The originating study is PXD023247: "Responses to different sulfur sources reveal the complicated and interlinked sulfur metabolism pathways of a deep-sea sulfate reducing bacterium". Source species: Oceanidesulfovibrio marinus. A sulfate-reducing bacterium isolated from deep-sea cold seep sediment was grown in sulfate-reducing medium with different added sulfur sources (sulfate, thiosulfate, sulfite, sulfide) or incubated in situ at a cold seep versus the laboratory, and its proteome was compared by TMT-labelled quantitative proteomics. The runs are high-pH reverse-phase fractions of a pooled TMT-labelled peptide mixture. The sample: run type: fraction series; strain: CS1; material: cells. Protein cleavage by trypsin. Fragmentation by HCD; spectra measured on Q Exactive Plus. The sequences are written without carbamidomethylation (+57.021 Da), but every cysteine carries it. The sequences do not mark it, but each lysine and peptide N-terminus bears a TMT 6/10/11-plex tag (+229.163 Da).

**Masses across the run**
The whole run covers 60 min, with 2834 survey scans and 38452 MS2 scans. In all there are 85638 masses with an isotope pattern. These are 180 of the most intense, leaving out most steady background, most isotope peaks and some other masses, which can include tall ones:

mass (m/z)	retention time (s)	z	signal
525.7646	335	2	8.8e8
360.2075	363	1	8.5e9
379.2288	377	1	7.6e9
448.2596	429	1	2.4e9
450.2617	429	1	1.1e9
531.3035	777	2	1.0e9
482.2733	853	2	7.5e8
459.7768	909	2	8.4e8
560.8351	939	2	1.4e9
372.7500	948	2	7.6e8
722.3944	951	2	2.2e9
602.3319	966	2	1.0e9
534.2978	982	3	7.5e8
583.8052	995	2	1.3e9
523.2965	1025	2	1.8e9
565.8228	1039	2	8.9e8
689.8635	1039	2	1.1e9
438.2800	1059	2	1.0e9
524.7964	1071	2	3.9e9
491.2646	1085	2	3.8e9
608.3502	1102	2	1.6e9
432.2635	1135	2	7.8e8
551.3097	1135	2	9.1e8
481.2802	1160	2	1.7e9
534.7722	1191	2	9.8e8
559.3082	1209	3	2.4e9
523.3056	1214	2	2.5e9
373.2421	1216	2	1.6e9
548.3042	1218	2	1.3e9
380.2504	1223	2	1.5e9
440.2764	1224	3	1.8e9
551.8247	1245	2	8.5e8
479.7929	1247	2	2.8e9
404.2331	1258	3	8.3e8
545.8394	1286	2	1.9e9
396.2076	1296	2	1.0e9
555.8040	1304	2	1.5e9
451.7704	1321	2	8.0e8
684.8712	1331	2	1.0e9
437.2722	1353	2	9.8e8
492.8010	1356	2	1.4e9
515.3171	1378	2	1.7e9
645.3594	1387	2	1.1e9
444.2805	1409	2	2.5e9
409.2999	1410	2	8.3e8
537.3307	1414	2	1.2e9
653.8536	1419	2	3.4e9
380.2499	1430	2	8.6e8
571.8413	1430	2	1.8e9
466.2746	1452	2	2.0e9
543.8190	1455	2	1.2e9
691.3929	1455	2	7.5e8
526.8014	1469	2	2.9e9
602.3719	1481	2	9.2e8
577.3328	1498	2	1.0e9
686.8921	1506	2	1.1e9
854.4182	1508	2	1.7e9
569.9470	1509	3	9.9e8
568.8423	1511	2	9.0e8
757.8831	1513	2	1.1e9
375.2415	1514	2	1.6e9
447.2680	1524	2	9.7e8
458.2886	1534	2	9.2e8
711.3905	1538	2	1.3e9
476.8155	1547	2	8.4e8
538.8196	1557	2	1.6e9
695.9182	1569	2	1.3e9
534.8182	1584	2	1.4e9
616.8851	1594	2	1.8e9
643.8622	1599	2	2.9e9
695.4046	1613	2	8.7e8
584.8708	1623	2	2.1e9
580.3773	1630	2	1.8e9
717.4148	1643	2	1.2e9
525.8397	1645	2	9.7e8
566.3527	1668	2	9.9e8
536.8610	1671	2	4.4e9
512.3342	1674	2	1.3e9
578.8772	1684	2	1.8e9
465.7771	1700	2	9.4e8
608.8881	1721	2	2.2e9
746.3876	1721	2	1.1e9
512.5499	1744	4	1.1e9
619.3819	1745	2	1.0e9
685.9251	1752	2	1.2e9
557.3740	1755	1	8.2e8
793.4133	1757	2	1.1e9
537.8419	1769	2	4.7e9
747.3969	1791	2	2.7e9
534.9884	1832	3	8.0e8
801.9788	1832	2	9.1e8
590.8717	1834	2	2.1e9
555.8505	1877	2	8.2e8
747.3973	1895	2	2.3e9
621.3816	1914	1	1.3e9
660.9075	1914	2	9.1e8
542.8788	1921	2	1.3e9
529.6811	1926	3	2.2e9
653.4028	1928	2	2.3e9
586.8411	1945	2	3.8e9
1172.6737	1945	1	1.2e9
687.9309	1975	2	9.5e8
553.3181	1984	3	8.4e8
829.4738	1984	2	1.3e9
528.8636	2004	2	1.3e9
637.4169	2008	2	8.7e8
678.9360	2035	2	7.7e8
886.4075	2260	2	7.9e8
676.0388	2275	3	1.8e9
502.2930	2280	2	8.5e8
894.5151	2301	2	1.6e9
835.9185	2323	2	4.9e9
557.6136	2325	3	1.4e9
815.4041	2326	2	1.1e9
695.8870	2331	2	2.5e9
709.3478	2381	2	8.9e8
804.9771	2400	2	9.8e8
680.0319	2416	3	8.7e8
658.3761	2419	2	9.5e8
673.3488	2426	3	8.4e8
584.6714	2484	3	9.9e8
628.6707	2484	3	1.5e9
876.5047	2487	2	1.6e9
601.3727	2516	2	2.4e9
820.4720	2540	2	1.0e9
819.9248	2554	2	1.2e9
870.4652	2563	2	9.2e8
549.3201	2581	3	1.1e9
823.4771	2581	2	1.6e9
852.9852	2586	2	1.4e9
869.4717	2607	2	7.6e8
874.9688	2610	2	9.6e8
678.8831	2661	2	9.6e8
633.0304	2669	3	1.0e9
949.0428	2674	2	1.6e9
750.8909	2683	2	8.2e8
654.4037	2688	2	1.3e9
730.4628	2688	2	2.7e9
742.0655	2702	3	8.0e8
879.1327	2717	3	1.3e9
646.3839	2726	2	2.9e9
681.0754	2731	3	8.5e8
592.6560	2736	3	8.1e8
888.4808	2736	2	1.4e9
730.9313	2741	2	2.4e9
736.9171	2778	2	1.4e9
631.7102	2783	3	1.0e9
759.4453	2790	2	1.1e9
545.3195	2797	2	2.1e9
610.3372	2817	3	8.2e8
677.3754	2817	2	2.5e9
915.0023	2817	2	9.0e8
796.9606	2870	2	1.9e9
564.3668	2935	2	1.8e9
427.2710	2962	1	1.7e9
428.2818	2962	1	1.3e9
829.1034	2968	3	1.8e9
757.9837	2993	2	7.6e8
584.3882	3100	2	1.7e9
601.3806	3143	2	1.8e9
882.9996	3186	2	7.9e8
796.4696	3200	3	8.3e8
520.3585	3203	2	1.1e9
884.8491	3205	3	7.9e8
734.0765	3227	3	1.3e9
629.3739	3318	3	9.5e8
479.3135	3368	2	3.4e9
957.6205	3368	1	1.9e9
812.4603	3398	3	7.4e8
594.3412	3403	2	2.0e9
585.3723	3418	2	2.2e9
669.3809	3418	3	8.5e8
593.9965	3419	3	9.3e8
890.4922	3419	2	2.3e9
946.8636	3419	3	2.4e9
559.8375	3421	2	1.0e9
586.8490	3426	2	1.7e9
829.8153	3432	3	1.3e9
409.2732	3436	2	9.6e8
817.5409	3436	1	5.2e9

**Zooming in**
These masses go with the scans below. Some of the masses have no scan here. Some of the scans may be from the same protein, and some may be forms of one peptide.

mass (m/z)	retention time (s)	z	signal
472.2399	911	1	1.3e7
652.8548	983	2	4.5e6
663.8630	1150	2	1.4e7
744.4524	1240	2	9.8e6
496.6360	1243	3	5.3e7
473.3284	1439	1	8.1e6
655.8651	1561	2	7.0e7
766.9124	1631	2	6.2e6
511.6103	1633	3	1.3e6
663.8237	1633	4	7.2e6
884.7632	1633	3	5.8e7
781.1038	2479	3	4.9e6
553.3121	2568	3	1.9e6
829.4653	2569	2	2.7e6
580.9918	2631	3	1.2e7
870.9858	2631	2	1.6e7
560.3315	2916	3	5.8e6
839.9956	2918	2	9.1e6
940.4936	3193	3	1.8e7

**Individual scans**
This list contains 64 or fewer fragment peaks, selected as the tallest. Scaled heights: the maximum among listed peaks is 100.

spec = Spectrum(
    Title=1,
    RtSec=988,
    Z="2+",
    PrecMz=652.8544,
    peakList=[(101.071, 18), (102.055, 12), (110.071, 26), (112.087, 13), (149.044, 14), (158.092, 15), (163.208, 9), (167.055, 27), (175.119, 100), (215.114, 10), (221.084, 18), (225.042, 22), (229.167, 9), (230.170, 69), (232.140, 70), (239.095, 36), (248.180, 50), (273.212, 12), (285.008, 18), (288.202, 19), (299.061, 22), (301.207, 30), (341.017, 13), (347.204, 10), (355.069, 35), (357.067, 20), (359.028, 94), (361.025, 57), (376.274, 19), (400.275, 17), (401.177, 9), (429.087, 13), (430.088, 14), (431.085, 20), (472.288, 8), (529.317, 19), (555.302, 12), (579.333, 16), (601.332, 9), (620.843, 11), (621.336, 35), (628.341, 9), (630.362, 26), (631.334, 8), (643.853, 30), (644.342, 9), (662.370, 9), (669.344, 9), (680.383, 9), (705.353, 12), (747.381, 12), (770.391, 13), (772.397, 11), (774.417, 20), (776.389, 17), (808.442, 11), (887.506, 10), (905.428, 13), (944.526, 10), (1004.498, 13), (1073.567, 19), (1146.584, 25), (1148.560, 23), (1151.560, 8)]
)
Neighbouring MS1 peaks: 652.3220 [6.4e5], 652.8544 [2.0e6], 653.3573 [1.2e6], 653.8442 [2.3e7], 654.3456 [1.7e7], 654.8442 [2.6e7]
Candidate sequences: {"AVETGSIGEGR": "secure"}
Source protein: Cobalamin biosynthesis protein CobD (cobD, A0ABX6NGB2)
Explained peaks: y_1 (175.119), y_2 (232.140), tag ion (230.170), precursor-H2O²⁺ (643.853), b_1 (301.207), b_4 (630.362), b_6 (774.417), b_3 (529.317), b_9 (1073.567), b_2 (400.275), y_8 (776.389), y_1-NH3 (158.092), y_9 (905.428), immonium R-NH3 (112.087), y_10 (1004.498), a_1 (273.212), immonium E (102.055), y_2-NH3 (215.114), b_7 (887.506), b_8 (944.526), y_4-NH3 (401.177), precursor-NH3²⁺ (644.342)

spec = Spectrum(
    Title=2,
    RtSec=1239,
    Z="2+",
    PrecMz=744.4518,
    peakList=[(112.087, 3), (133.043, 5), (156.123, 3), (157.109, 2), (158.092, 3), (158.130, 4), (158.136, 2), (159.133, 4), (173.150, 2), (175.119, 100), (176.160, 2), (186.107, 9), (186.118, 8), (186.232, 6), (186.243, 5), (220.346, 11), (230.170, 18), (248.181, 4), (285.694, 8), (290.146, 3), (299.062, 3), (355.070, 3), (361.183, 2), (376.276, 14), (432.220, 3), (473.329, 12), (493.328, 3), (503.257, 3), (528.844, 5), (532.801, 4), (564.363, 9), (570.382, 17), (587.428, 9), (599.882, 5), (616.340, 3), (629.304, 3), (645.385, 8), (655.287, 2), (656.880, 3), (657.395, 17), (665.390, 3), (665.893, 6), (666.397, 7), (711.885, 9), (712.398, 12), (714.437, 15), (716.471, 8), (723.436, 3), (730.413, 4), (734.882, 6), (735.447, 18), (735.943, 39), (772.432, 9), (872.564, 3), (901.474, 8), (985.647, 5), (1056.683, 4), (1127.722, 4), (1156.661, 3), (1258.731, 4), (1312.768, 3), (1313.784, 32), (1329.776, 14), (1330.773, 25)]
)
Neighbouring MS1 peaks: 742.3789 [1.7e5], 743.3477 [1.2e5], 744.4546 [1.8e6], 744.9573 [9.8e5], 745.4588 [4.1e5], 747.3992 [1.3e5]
Candidate sequences: {"KEGVLAAADR": "secure"}
Source protein: HAMP domain-containing protein (E8L03_05900, A0ABX6NFC7)
Explained peaks: y_1 (175.119), precursor-NH3²⁺ (735.943), b_9 (1313.784), tag ion (230.170), precursor-H2O²⁺ (735.447), b_9²⁺ (657.395), y_8 (772.432), b_7²⁺ (564.363), b_1 (587.428), b_2 (716.471), y_9 (901.474), b_6²⁺ (528.844), b_8²⁺ (599.882), b_5 (985.647), b_7 (1127.722), b_6 (1056.683), immonium R-NH3 (112.087), b_4 (872.564), b_5²⁺ (493.328), y_4 (432.220), y_2 (290.146), y_6 (616.340), y_5 (503.257), y_1-NH3 (158.092), y_3 (361.183), y_1-H2O (157.109)

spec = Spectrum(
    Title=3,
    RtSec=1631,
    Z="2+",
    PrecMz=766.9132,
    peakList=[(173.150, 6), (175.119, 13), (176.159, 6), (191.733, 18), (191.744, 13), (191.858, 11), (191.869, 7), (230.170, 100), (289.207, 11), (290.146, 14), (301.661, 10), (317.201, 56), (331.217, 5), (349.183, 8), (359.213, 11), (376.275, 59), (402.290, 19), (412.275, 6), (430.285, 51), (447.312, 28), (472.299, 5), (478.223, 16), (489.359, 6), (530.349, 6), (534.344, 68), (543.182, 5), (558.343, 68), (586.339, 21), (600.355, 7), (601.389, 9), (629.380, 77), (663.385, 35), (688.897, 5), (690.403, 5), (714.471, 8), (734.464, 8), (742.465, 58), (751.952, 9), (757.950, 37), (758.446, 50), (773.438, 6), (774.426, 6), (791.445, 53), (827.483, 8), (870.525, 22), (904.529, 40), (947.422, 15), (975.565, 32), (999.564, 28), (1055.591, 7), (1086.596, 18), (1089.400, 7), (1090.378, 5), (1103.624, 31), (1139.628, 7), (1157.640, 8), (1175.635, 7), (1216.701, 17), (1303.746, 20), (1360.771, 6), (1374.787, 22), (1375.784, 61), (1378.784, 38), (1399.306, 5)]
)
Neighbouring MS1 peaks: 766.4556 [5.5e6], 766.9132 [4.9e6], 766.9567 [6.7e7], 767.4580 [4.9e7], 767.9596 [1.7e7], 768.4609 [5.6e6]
Candidate sequences: {"EIQVQIDESSR": "probable"}
Source protein: HAMP domain-containing protein (E8L03_05900, A0ABX6NFC7)
Explained peaks: tag ion (230.170), y_4 (478.223), y_1 (175.119), b_1 (359.213), b_5 (827.483), y_3 (349.183), b_3 (600.355), b_7 (1055.591), a_1 (331.217), b_2 (472.299)
Looks chimeric with: SIQAIQESAK, 2+, precursor 766.96. Ions: y_1 (376.275), b_2 (430.285), y_2 (447.312), y_3 (534.344), b_3 (558.343), b_4 (629.380), y_4 (663.385), b_5 (742.465), y_5 (791.445), b_6 (870.525), y_6 (904.529), y_7 (975.565), b_7 (999.564), b_8 (1086.596), y_8 (1103.624), b_9 (1157.640)

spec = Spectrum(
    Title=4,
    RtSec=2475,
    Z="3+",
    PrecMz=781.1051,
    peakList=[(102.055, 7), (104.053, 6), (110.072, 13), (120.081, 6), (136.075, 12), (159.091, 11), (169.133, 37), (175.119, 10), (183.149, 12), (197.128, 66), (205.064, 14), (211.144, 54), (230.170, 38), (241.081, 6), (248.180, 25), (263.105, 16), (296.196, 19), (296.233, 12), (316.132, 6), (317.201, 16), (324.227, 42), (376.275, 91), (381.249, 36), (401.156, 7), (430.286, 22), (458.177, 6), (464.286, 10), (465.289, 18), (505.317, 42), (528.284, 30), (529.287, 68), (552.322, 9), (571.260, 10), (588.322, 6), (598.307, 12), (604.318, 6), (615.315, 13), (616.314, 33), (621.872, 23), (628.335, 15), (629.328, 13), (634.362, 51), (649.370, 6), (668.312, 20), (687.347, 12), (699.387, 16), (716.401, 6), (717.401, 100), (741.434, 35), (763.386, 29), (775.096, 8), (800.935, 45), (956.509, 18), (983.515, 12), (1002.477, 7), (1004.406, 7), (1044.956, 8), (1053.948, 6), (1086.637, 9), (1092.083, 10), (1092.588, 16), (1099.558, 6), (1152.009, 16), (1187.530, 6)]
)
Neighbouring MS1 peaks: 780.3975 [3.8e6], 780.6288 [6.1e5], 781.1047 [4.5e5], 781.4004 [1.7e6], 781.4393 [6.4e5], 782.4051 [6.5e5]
Candidate sequences: {"SLPVDGWDRPVAAVASDK": "probable"}
Source protein: 5-formyltetrahydrofolate cyclo-ligase (E8L03_16390, A0ABX6NIK1)
Explained peaks: y_1 (376.275), y_13²⁺ (800.935), tag ion (230.170), b_5 (741.434), y_10²⁺ (621.872), b_2 (430.286), y_16²⁺ (956.509), b_1 (317.201), b_9²⁺ (628.335), b_17²⁺ (983.515), immonium W (159.091), y_9 (1086.637), precursor-H2O³⁺ (775.096), y_4 (649.370), b_8 (1099.558)

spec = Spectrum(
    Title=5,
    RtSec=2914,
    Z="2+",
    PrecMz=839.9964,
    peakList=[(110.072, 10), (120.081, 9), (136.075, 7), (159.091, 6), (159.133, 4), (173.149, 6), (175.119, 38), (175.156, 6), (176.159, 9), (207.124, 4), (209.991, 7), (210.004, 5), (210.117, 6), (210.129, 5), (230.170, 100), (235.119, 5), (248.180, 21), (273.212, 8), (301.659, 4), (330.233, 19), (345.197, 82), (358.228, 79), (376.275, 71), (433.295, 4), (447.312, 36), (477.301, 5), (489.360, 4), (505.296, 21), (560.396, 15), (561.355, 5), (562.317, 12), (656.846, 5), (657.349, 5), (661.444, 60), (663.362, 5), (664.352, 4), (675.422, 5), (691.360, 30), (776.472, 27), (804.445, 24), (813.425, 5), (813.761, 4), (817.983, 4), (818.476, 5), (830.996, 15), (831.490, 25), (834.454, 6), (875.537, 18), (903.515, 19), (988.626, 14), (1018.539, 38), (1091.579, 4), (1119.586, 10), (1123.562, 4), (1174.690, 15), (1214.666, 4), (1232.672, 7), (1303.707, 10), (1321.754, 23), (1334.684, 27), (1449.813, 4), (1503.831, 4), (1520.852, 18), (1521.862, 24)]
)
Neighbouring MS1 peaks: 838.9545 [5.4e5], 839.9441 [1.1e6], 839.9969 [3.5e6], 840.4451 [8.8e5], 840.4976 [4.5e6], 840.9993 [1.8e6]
Candidate sequences: {"QFGELVDTLAK": "secure"}
Source protein: AMP-binding protein (E8L03_16670, A0ABX6NLF6)
Explained peaks: tag ion (230.170), b_1 (358.228), y_1 (376.275), y_4 (661.444), b_7 (1018.539), y_2 (447.312), b_4 (691.360), y_5 (776.472), b_5 (804.445), y_10 (1321.754), b_2 (505.296), b_6 (903.515), a_1 (330.233), y_6 (875.537), y_9 (1174.690), y_3 (560.396), y_7 (988.626), b_3 (562.317), b_8 (1119.586), b_10 (1303.707), immonium F (120.081), b_9 (1232.672), a_4 (663.362), a_2 (477.301), b_9-H2O (1214.666)

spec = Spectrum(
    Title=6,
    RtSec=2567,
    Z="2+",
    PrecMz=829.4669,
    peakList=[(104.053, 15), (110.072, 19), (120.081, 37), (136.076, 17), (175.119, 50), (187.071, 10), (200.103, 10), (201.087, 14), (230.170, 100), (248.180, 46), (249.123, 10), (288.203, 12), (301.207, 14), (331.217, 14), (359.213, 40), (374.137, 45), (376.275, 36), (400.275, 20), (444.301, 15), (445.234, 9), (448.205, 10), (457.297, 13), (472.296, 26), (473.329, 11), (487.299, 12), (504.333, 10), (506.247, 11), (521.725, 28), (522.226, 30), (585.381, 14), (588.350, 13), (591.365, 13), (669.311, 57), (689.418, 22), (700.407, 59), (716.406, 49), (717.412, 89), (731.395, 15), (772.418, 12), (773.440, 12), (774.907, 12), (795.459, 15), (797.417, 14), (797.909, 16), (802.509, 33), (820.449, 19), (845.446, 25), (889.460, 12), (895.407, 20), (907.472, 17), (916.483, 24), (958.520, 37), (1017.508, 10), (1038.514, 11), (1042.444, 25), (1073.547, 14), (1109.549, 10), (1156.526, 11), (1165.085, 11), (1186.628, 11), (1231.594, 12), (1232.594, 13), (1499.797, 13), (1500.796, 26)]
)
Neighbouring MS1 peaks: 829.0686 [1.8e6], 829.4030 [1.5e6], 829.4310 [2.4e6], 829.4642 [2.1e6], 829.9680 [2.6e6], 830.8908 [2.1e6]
Candidate sequences: {"ELLDYGFSQK": "secure"}
Source protein: D-alanyl-D-alanine carboxypeptidase (E8L03_13585, A0ABX6NH01)
Explained peaks: tag ion (230.170), b_4 (700.407), b_1 (359.213), immonium F (120.081), y_6 (958.520), y_1 (376.275), b_2 (472.296), precursor-H2O²⁺ (820.449), immonium Y (136.076), y_5 (795.459), a_2 (444.301), a_1 (331.217), b_3 (585.381), y_7 (1073.547), y_3 (591.365), y_8 (1186.628), y_2 (504.333)
Looks chimeric with: EM(ox)YPEM(ox)IVDAEAEGATQALR, 3+, precursor 829.07. Ions: y_1 (175.119), y_2 (288.203), y_4 (487.299), b_2 (506.247), y_5 (588.350), b_3 (669.311), y_7 (716.406), y_8 (845.446), b_5 (895.407), y_9 (916.483), b_6 (1042.444), y_12 (1231.594)

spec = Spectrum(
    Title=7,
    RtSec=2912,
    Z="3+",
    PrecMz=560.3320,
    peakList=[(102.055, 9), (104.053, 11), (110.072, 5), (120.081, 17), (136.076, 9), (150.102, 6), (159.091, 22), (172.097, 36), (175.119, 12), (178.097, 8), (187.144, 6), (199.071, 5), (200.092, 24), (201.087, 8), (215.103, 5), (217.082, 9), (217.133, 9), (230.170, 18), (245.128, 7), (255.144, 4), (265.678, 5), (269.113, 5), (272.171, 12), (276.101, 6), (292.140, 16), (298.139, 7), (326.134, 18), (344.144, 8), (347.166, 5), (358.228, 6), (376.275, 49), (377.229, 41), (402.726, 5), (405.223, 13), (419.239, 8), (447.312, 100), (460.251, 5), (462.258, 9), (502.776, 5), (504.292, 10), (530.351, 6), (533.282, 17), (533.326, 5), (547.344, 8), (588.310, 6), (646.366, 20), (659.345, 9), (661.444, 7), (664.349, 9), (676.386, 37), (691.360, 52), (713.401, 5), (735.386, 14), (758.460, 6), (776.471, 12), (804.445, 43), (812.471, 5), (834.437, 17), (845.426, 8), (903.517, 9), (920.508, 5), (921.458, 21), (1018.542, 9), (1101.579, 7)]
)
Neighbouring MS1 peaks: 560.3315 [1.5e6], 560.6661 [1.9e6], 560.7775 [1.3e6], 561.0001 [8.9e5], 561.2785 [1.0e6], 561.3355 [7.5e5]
Same neutral mass as scan 5, at another charge and at about the same time. Recurring here: scan 5's b_4, b_5, b_6, b_7, y_1, y_2, y_4 and y_5.
Candidate sequences: {"QFGELVDTLAK": "secure"}
Source protein: AMP-binding protein (E8L03_16670, A0ABX6NLF6)
Explained peaks: y_2 (447.312), b_4 (691.360), y_1 (376.275), b_5 (804.445), tag ion (230.170), immonium F (120.081), y_5 (776.471), b_6 (903.517), immonium E (102.055), b_7 (1018.542), b_8-H2O (1101.579), y_4 (661.444), b_1 (358.228), y_5-H2O (758.460)

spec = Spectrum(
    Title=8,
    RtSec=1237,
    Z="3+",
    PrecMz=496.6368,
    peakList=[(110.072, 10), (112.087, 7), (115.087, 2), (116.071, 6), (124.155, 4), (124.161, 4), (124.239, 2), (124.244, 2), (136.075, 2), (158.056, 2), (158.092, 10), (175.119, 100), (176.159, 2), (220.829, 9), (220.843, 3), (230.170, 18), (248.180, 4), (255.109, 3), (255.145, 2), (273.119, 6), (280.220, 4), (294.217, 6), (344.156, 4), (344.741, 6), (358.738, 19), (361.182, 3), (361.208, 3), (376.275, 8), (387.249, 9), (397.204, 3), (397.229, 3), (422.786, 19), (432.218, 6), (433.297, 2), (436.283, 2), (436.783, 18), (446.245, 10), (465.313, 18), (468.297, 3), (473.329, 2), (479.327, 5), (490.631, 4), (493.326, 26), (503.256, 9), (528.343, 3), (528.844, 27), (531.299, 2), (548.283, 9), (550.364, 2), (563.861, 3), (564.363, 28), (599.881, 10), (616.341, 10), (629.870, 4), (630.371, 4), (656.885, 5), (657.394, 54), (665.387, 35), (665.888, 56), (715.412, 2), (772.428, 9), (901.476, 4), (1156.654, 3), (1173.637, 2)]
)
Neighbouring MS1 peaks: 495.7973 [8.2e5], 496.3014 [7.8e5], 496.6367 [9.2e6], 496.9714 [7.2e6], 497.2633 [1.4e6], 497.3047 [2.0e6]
Same neutral mass as scan 2, in a different charge state and at about the same time. The peaks in common include that scan's b_9²⁺, y_1, y_3, y_4, y_5, y_6, y_8 and y_9.
Candidate sequences: {"KEGVLAAADR": "secure"}
Source protein: HAMP domain-containing protein (E8L03_05900, A0ABX6NFC7)
Explained peaks: y_1 (175.119), b_9²⁺ (657.394), b_7²⁺ (564.363), b_6²⁺ (528.844), b_5²⁺ (493.326), b_2²⁺ (358.738), b_4²⁺ (436.783), tag ion (230.170), y_6 (616.341), b_8²⁺ (599.881), y_1-NH3 (158.092), y_8 (772.428), b_3²⁺ (387.249), y_5 (503.256), immonium R-NH3 (112.087), b_1²⁺ (294.217), y_2-NH3 (273.119), y_4 (432.218), y_9 (901.476), precursor-H2O³⁺ (490.631), y_3-NH3 (344.156), y_3 (361.182), y_7 (715.412)

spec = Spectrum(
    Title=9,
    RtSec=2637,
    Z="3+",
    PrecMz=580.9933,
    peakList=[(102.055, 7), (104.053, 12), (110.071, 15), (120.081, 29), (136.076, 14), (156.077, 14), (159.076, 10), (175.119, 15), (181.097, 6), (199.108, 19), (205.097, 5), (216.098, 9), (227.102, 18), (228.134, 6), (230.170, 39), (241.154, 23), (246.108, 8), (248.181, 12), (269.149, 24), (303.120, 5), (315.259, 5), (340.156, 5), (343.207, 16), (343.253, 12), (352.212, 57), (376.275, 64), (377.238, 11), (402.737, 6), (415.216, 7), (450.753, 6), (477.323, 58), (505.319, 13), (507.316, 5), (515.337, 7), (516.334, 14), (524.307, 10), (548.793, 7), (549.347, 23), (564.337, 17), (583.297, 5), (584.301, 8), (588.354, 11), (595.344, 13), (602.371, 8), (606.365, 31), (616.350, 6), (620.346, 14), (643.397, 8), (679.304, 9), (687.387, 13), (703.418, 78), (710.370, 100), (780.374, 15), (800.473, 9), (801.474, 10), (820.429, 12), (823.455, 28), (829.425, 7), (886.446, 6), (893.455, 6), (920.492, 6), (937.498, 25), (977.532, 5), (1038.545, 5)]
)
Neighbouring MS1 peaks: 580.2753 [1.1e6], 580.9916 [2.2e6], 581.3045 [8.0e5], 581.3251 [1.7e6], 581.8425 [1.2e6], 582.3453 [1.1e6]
Candidate sequences: {"FFADINTPETK": "secure"}
Source protein: HAMP domain-containing protein (E8L03_05900, A0ABX6NFC7)
Explained peaks: b_4 (710.370), y_4 (703.418), y_1 (376.275), y_2 (477.323), y_4²⁺ (352.212), tag ion (230.170), y_3 (606.365), immonium F (120.081), b_5 (823.455), b_6 (937.498), int. TP (199.108), int. PE (227.102), y_4-H2O²⁺ (343.207), b_3 (595.344), y_3-H2O (588.354), b_1 (377.238), b_2 (524.307), int. NT (216.098), immonium E (102.055), y_5²⁺ (402.737), int. TP-H2O (181.097), y_6-H2O²⁺ (450.753), int. IN (228.134), b_7 (1038.545)

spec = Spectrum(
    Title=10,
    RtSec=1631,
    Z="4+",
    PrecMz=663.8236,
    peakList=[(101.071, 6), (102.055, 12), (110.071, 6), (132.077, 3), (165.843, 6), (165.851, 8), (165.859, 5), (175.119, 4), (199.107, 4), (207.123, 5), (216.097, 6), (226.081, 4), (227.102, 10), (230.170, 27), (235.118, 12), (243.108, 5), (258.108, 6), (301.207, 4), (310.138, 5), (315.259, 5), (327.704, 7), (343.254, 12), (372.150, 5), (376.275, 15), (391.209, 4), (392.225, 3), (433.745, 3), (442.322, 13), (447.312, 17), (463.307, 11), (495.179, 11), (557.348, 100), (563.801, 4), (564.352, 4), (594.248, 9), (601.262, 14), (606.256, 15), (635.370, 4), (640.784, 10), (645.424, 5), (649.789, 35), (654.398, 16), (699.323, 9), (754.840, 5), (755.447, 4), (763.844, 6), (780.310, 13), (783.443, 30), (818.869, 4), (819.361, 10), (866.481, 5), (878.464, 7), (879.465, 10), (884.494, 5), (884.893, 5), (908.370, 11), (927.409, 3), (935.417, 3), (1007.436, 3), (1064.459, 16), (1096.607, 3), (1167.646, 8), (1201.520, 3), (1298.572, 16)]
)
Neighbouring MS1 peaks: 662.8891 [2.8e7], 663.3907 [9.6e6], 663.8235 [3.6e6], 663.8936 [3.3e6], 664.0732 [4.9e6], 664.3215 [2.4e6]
Candidate sequences: {"IVDPETNQEVPHGVQGEVCCR": "secure"}
Source protein: AMP-binding protein (E8L03_16670, A0ABX6NLF6)
Explained peaks: b_3 (557.348), y_11²⁺ (649.789), b_5 (783.443), tag ion (230.170), b_4 (654.398), y_11 (1298.572), y_9 (1064.459), y_10²⁺ (601.262), b_2 (442.322), y_6 (780.310), immonium E (102.055), b_1 (343.254), int. PH (235.118), y_7 (908.370), y_3 (495.179), y_11-H2O²⁺ (640.784), int. PE (227.102), y_14-NH3²⁺ (819.361), y_12²⁺ (699.323), y_4 (594.248), int. TN (216.097), immonium H (110.071), int. QE (258.108), immonium Q (101.071), y_13²⁺ (763.844), int. NQE (372.150), int. NQ (243.108), b_6 (884.494), y_15²⁺ (884.893), b_6-H2O (866.481), int. PH-CO (207.123), y_13-H2O²⁺ (754.840), a_1 (315.259), a_5 (755.447), int. PE-CO (199.107), y_1 (175.119), int. VPHG (391.209), y_14-H2O²⁺ (818.869), y_16²⁺ (935.417), y_8 (1007.436), y_10 (1201.520)

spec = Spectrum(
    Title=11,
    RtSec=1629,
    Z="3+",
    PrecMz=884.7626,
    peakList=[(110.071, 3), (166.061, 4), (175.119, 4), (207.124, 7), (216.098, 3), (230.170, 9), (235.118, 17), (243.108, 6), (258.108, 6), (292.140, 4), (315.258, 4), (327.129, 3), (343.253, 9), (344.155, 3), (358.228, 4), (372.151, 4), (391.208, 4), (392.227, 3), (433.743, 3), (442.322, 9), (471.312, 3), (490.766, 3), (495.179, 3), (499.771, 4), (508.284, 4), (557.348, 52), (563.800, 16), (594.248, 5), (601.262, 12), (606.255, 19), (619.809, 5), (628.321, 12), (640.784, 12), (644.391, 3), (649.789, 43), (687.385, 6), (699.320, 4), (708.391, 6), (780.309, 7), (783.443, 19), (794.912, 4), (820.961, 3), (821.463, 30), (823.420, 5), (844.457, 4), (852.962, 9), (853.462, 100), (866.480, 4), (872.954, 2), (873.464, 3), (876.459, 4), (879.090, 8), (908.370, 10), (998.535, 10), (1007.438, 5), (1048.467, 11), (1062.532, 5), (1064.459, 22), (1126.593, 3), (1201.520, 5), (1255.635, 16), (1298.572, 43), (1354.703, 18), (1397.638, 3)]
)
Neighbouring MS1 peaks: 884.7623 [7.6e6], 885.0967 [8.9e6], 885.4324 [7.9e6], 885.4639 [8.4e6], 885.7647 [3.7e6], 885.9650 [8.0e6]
The same neutral mass as scan 10, at another charge and at about the same time. Shared peaks include scan 10's y_7, y_8, y_9, y_10, y_10²⁺, y_11, y_11²⁺ and y_12²⁺.
Candidate sequences: {"IVDPETNQEVPHGVQGEVCCR": "secure"}
Source protein: AMP-binding protein (E8L03_16670, A0ABX6NLF6)
Explained peaks: b_3 (557.348), y_11²⁺ (649.789), y_11 (1298.572), y_9 (1064.459), b_5 (783.443), b_10 (1354.703), int. PH (235.118), b_9 (1255.635), y_10²⁺ (601.262), y_11-H2O²⁺ (640.784), y_18²⁺ (1048.467), y_7 (908.370), b_7 (998.535), b_1 (343.253), tag ion (230.170), b_2 (442.322), precursor-NH3³⁺ (879.090), int. PH-CO (207.124), y_6 (780.309), int. NQ (243.108), int. QE (258.108), y_10 (1201.520), y_8 (1007.438), b_13²⁺ (823.420), y_4 (594.248), a_1 (315.258), y_1 (175.119), b_12²⁺ (794.912), int. NQE (372.151), y_12²⁺ (699.320), b_6-H2O (866.480), int. VPHG (391.208), int. PHG (292.140), y_12 (1397.638), int. TNQ (344.155), immonium H (110.071), y_3 (495.179), int. TN (216.098), b_8 (1126.593), b_14²⁺ (872.954)

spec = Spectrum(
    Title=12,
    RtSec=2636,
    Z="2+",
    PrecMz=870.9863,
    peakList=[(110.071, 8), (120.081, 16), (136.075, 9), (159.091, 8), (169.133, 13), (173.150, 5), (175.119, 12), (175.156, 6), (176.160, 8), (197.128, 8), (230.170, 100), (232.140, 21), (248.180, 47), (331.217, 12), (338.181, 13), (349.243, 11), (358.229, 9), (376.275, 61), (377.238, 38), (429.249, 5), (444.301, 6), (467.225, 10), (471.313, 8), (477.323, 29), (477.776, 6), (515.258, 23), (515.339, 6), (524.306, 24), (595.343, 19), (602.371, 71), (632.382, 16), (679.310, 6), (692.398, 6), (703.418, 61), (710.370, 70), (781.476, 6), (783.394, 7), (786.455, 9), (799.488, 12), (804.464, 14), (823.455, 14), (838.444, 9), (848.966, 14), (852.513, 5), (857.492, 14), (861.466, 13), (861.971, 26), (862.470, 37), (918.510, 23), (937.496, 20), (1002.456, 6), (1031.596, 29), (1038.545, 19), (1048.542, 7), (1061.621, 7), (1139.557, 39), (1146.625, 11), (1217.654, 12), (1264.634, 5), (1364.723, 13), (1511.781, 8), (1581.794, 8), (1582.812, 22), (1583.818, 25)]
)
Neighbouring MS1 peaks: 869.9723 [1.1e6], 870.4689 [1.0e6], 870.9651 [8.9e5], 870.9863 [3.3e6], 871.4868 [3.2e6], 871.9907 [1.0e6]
Same neutral mass as scan 9, in a different charge state and at about the same time. The peaks in common include that scan's b_3, b_4, b_5, b_6, b_7, y_1, y_2 and y_4.
Candidate sequences: {"FFADINTPETK": "secure"}
Source protein: HAMP domain-containing protein (E8L03_05900, A0ABX6NFC7)
Explained peaks: tag ion (230.170), b_4 (710.370), y_4 (703.418), y_1 (376.275), b_1 (377.238), precursor-NH3²⁺ (862.470), y_7 (1031.596), y_2 (477.323), precursor-H2O²⁺ (861.971), b_2 (524.306), y_6 (918.510), b_6 (937.496), b_7 (1038.545), b_3 (595.343), immonium F (120.081), y_5 (804.464), b_5 (823.455), y_10 (1364.723), y_9 (1217.654), y_8 (1146.625), a_1 (349.243), y_5-H2O (786.455), b_9 (1264.634)

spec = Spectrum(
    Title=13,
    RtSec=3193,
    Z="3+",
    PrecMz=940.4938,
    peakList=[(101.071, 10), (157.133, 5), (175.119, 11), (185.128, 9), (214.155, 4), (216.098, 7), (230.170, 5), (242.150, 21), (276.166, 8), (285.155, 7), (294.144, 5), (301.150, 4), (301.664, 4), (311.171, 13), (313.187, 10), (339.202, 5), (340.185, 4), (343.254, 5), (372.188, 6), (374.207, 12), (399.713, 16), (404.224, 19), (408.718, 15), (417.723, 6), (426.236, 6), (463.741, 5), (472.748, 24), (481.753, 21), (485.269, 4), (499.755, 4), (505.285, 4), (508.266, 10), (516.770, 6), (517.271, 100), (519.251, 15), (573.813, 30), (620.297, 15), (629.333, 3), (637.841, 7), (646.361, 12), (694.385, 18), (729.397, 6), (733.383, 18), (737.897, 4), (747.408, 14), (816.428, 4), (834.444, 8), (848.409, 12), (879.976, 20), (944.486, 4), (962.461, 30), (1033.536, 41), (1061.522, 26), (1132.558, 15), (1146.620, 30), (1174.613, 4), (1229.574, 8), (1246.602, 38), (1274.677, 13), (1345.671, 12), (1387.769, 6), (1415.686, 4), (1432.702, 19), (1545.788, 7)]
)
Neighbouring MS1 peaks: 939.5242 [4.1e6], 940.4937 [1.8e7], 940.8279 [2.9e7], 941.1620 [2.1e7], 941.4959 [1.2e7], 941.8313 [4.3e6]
Candidate sequences: {"ISSETSQALQLSVNAVNDLTDQTR": "secure"}
Source protein: HAMP domain-containing protein (E8L03_05900, A0ABX6NFC7)
Explained peaks: b_8 (1033.536), y_11 (1246.602), y_8 (962.461), b_9 (1146.620), y_9 (1061.522), int. LQ (242.150), y_3 (404.224), y_13 (1432.702), y_6 (733.383), y_4 (519.251), y_10 (1132.558), y_5 (620.297), b_5 (747.408), b_10 (1274.677), y_7 (848.409), b_4 (646.361), y_12 (1345.671), y_1 (175.119), int. QAL (313.187), immonium Q (101.071), int. AL (185.128), y_2 (276.166), y_11-NH3 (1229.574), b_6 (834.444), int. SQ (216.098), y_14 (1545.788), int. VNA (285.155), int. SVNA (372.188), b_11 (1387.769), b_5-H2O (729.397), b_1 (343.254), int. AL-CO (157.133), tag ion (230.170), y_13-NH3 (1415.686), int. SVN (301.150), int. LQ-CO (214.155), b_7-H2O (944.486), b_6-H2O (816.428)

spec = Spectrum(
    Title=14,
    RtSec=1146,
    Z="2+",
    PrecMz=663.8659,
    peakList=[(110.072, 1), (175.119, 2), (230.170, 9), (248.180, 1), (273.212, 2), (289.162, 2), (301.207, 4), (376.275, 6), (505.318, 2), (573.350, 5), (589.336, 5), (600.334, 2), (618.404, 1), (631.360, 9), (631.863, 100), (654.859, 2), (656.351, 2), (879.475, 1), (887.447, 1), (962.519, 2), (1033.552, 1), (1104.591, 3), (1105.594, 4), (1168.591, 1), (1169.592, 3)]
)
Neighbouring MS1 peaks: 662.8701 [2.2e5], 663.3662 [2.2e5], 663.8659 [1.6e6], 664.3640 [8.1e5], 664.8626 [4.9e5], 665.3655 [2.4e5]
Candidate sequences: {"AM(ox)CTLEK": "probable"}
Source protein: HAMP domain-containing protein (E8L03_05900, A0ABX6NFC7)
Explained peaks: precursor-CH4SO²⁺ (631.863), tag ion (230.170), y_1 (376.275), b_1 (301.207), precursor-H2O²⁺ (654.859), y_2 (505.318), a_1 (273.212), y_6-CH4SO (962.519), y_3 (618.404), b_6-CH4SO (887.447), y_5 (879.475)

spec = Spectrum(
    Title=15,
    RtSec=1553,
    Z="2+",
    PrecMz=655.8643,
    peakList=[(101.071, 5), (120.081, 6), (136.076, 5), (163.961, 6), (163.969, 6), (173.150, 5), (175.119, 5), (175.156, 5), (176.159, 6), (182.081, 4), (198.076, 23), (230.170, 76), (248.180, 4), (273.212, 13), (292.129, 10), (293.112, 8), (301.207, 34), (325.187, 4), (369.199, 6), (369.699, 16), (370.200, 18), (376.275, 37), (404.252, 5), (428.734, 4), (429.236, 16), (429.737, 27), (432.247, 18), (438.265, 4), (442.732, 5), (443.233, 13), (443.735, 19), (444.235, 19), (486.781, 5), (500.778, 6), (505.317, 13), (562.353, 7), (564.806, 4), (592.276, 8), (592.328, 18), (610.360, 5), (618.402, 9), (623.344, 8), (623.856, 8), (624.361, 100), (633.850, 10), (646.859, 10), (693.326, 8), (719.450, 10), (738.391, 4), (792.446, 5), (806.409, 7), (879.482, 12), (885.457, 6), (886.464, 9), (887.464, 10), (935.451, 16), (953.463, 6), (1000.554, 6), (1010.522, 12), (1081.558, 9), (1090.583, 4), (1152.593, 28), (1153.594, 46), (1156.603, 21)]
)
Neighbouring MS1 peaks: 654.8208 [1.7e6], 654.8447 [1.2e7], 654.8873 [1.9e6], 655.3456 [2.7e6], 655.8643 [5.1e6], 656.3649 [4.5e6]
Against scan 14, this peptide measures about 16.00 Da lighter. Shared peaks include that scan's b_1, y_1, y_2, y_3 and y_5.
Candidate sequences: {"AMCTLEK": "secure"}
Source protein: HAMP domain-containing protein (E8L03_05900, A0ABX6NFC7)
Explained peaks: tag ion (230.170), y_1 (376.275), b_1 (301.207), b_2 (432.247), b_6 (935.451), a_1 (273.212), y_2 (505.317), y_6 (1010.522), y_5 (879.482), y_4 (719.450), precursor-H2O²⁺ (646.859), y_3 (618.402), b_4 (693.326), b_3 (592.276), b_5 (806.409), a_2 (404.252)

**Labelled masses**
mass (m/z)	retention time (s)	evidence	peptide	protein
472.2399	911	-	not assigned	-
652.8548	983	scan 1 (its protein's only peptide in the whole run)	AVETGSIGEGR	cobD (rests on one peptide)
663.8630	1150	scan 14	AM(ox)CTLEK	HAMP domain-containing protein (A0ABX6NFC7)
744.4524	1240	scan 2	KEGVLAAADR	HAMP domain-containing protein (A0ABX6NFC7)
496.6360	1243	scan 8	KEGVLAAADR	HAMP domain-containing protein (A0ABX6NFC7)
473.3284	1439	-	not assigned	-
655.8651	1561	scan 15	AMCTLEK	HAMP domain-containing protein (A0ABX6NFC7)
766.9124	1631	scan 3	EIQVQIDESSR	HAMP domain-containing protein (A0ABX6NFC7)
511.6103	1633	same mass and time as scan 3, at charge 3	EIQVQIDESSR	HAMP domain-containing protein (A0ABX6NFC7)
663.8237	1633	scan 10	IVDPETNQEVPHGVQGEVCCR	AMP-binding protein (A0ABX6NLF6)
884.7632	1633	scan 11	IVDPETNQEVPHGVQGEVCCR	AMP-binding protein (A0ABX6NLF6)
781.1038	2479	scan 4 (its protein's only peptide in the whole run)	SLPVDGWDRPVAAVASDK	5-formyltetrahydrofolate cyclo-ligase (A0ABX6NIK1) (rests on one peptide)
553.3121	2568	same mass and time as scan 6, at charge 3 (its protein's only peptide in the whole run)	ELLDYGFSQK	D-alanyl-D-alanine carboxypeptidase (A0ABX6NH01) (rests on one peptide)
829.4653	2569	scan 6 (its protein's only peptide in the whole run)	ELLDYGFSQK	D-alanyl-D-alanine carboxypeptidase (A0ABX6NH01) (rests on one peptide)
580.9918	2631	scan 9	FFADINTPETK	HAMP domain-containing protein (A0ABX6NFC7)
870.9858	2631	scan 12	FFADINTPETK	HAMP domain-containing protein (A0ABX6NFC7)
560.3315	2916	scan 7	QFGELVDTLAK	AMP-binding protein (A0ABX6NLF6)
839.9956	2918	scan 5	QFGELVDTLAK	AMP-binding protein (A0ABX6NLF6)
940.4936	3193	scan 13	ISSETSQALQLSVNAVNDLTDQTR	HAMP domain-containing protein (A0ABX6NFC7)

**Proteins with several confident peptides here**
- Scans 2, 3, 8, 9, 12, 13, 14 and 15: 5 peptides of HAMP domain-containing protein (E8L03_05900, A0ABX6NFC7). These scans cover residues 106-112, 138-148, 335-344, 358-368 and 586-609 of its 624 residues.
- Scans 5, 7, 10 and 11: 2 peptides of AMP-binding protein (E8L03_16670, A0ABX6NLF6). These scans cover residues 41-51 and 376-396 of its 550 residues.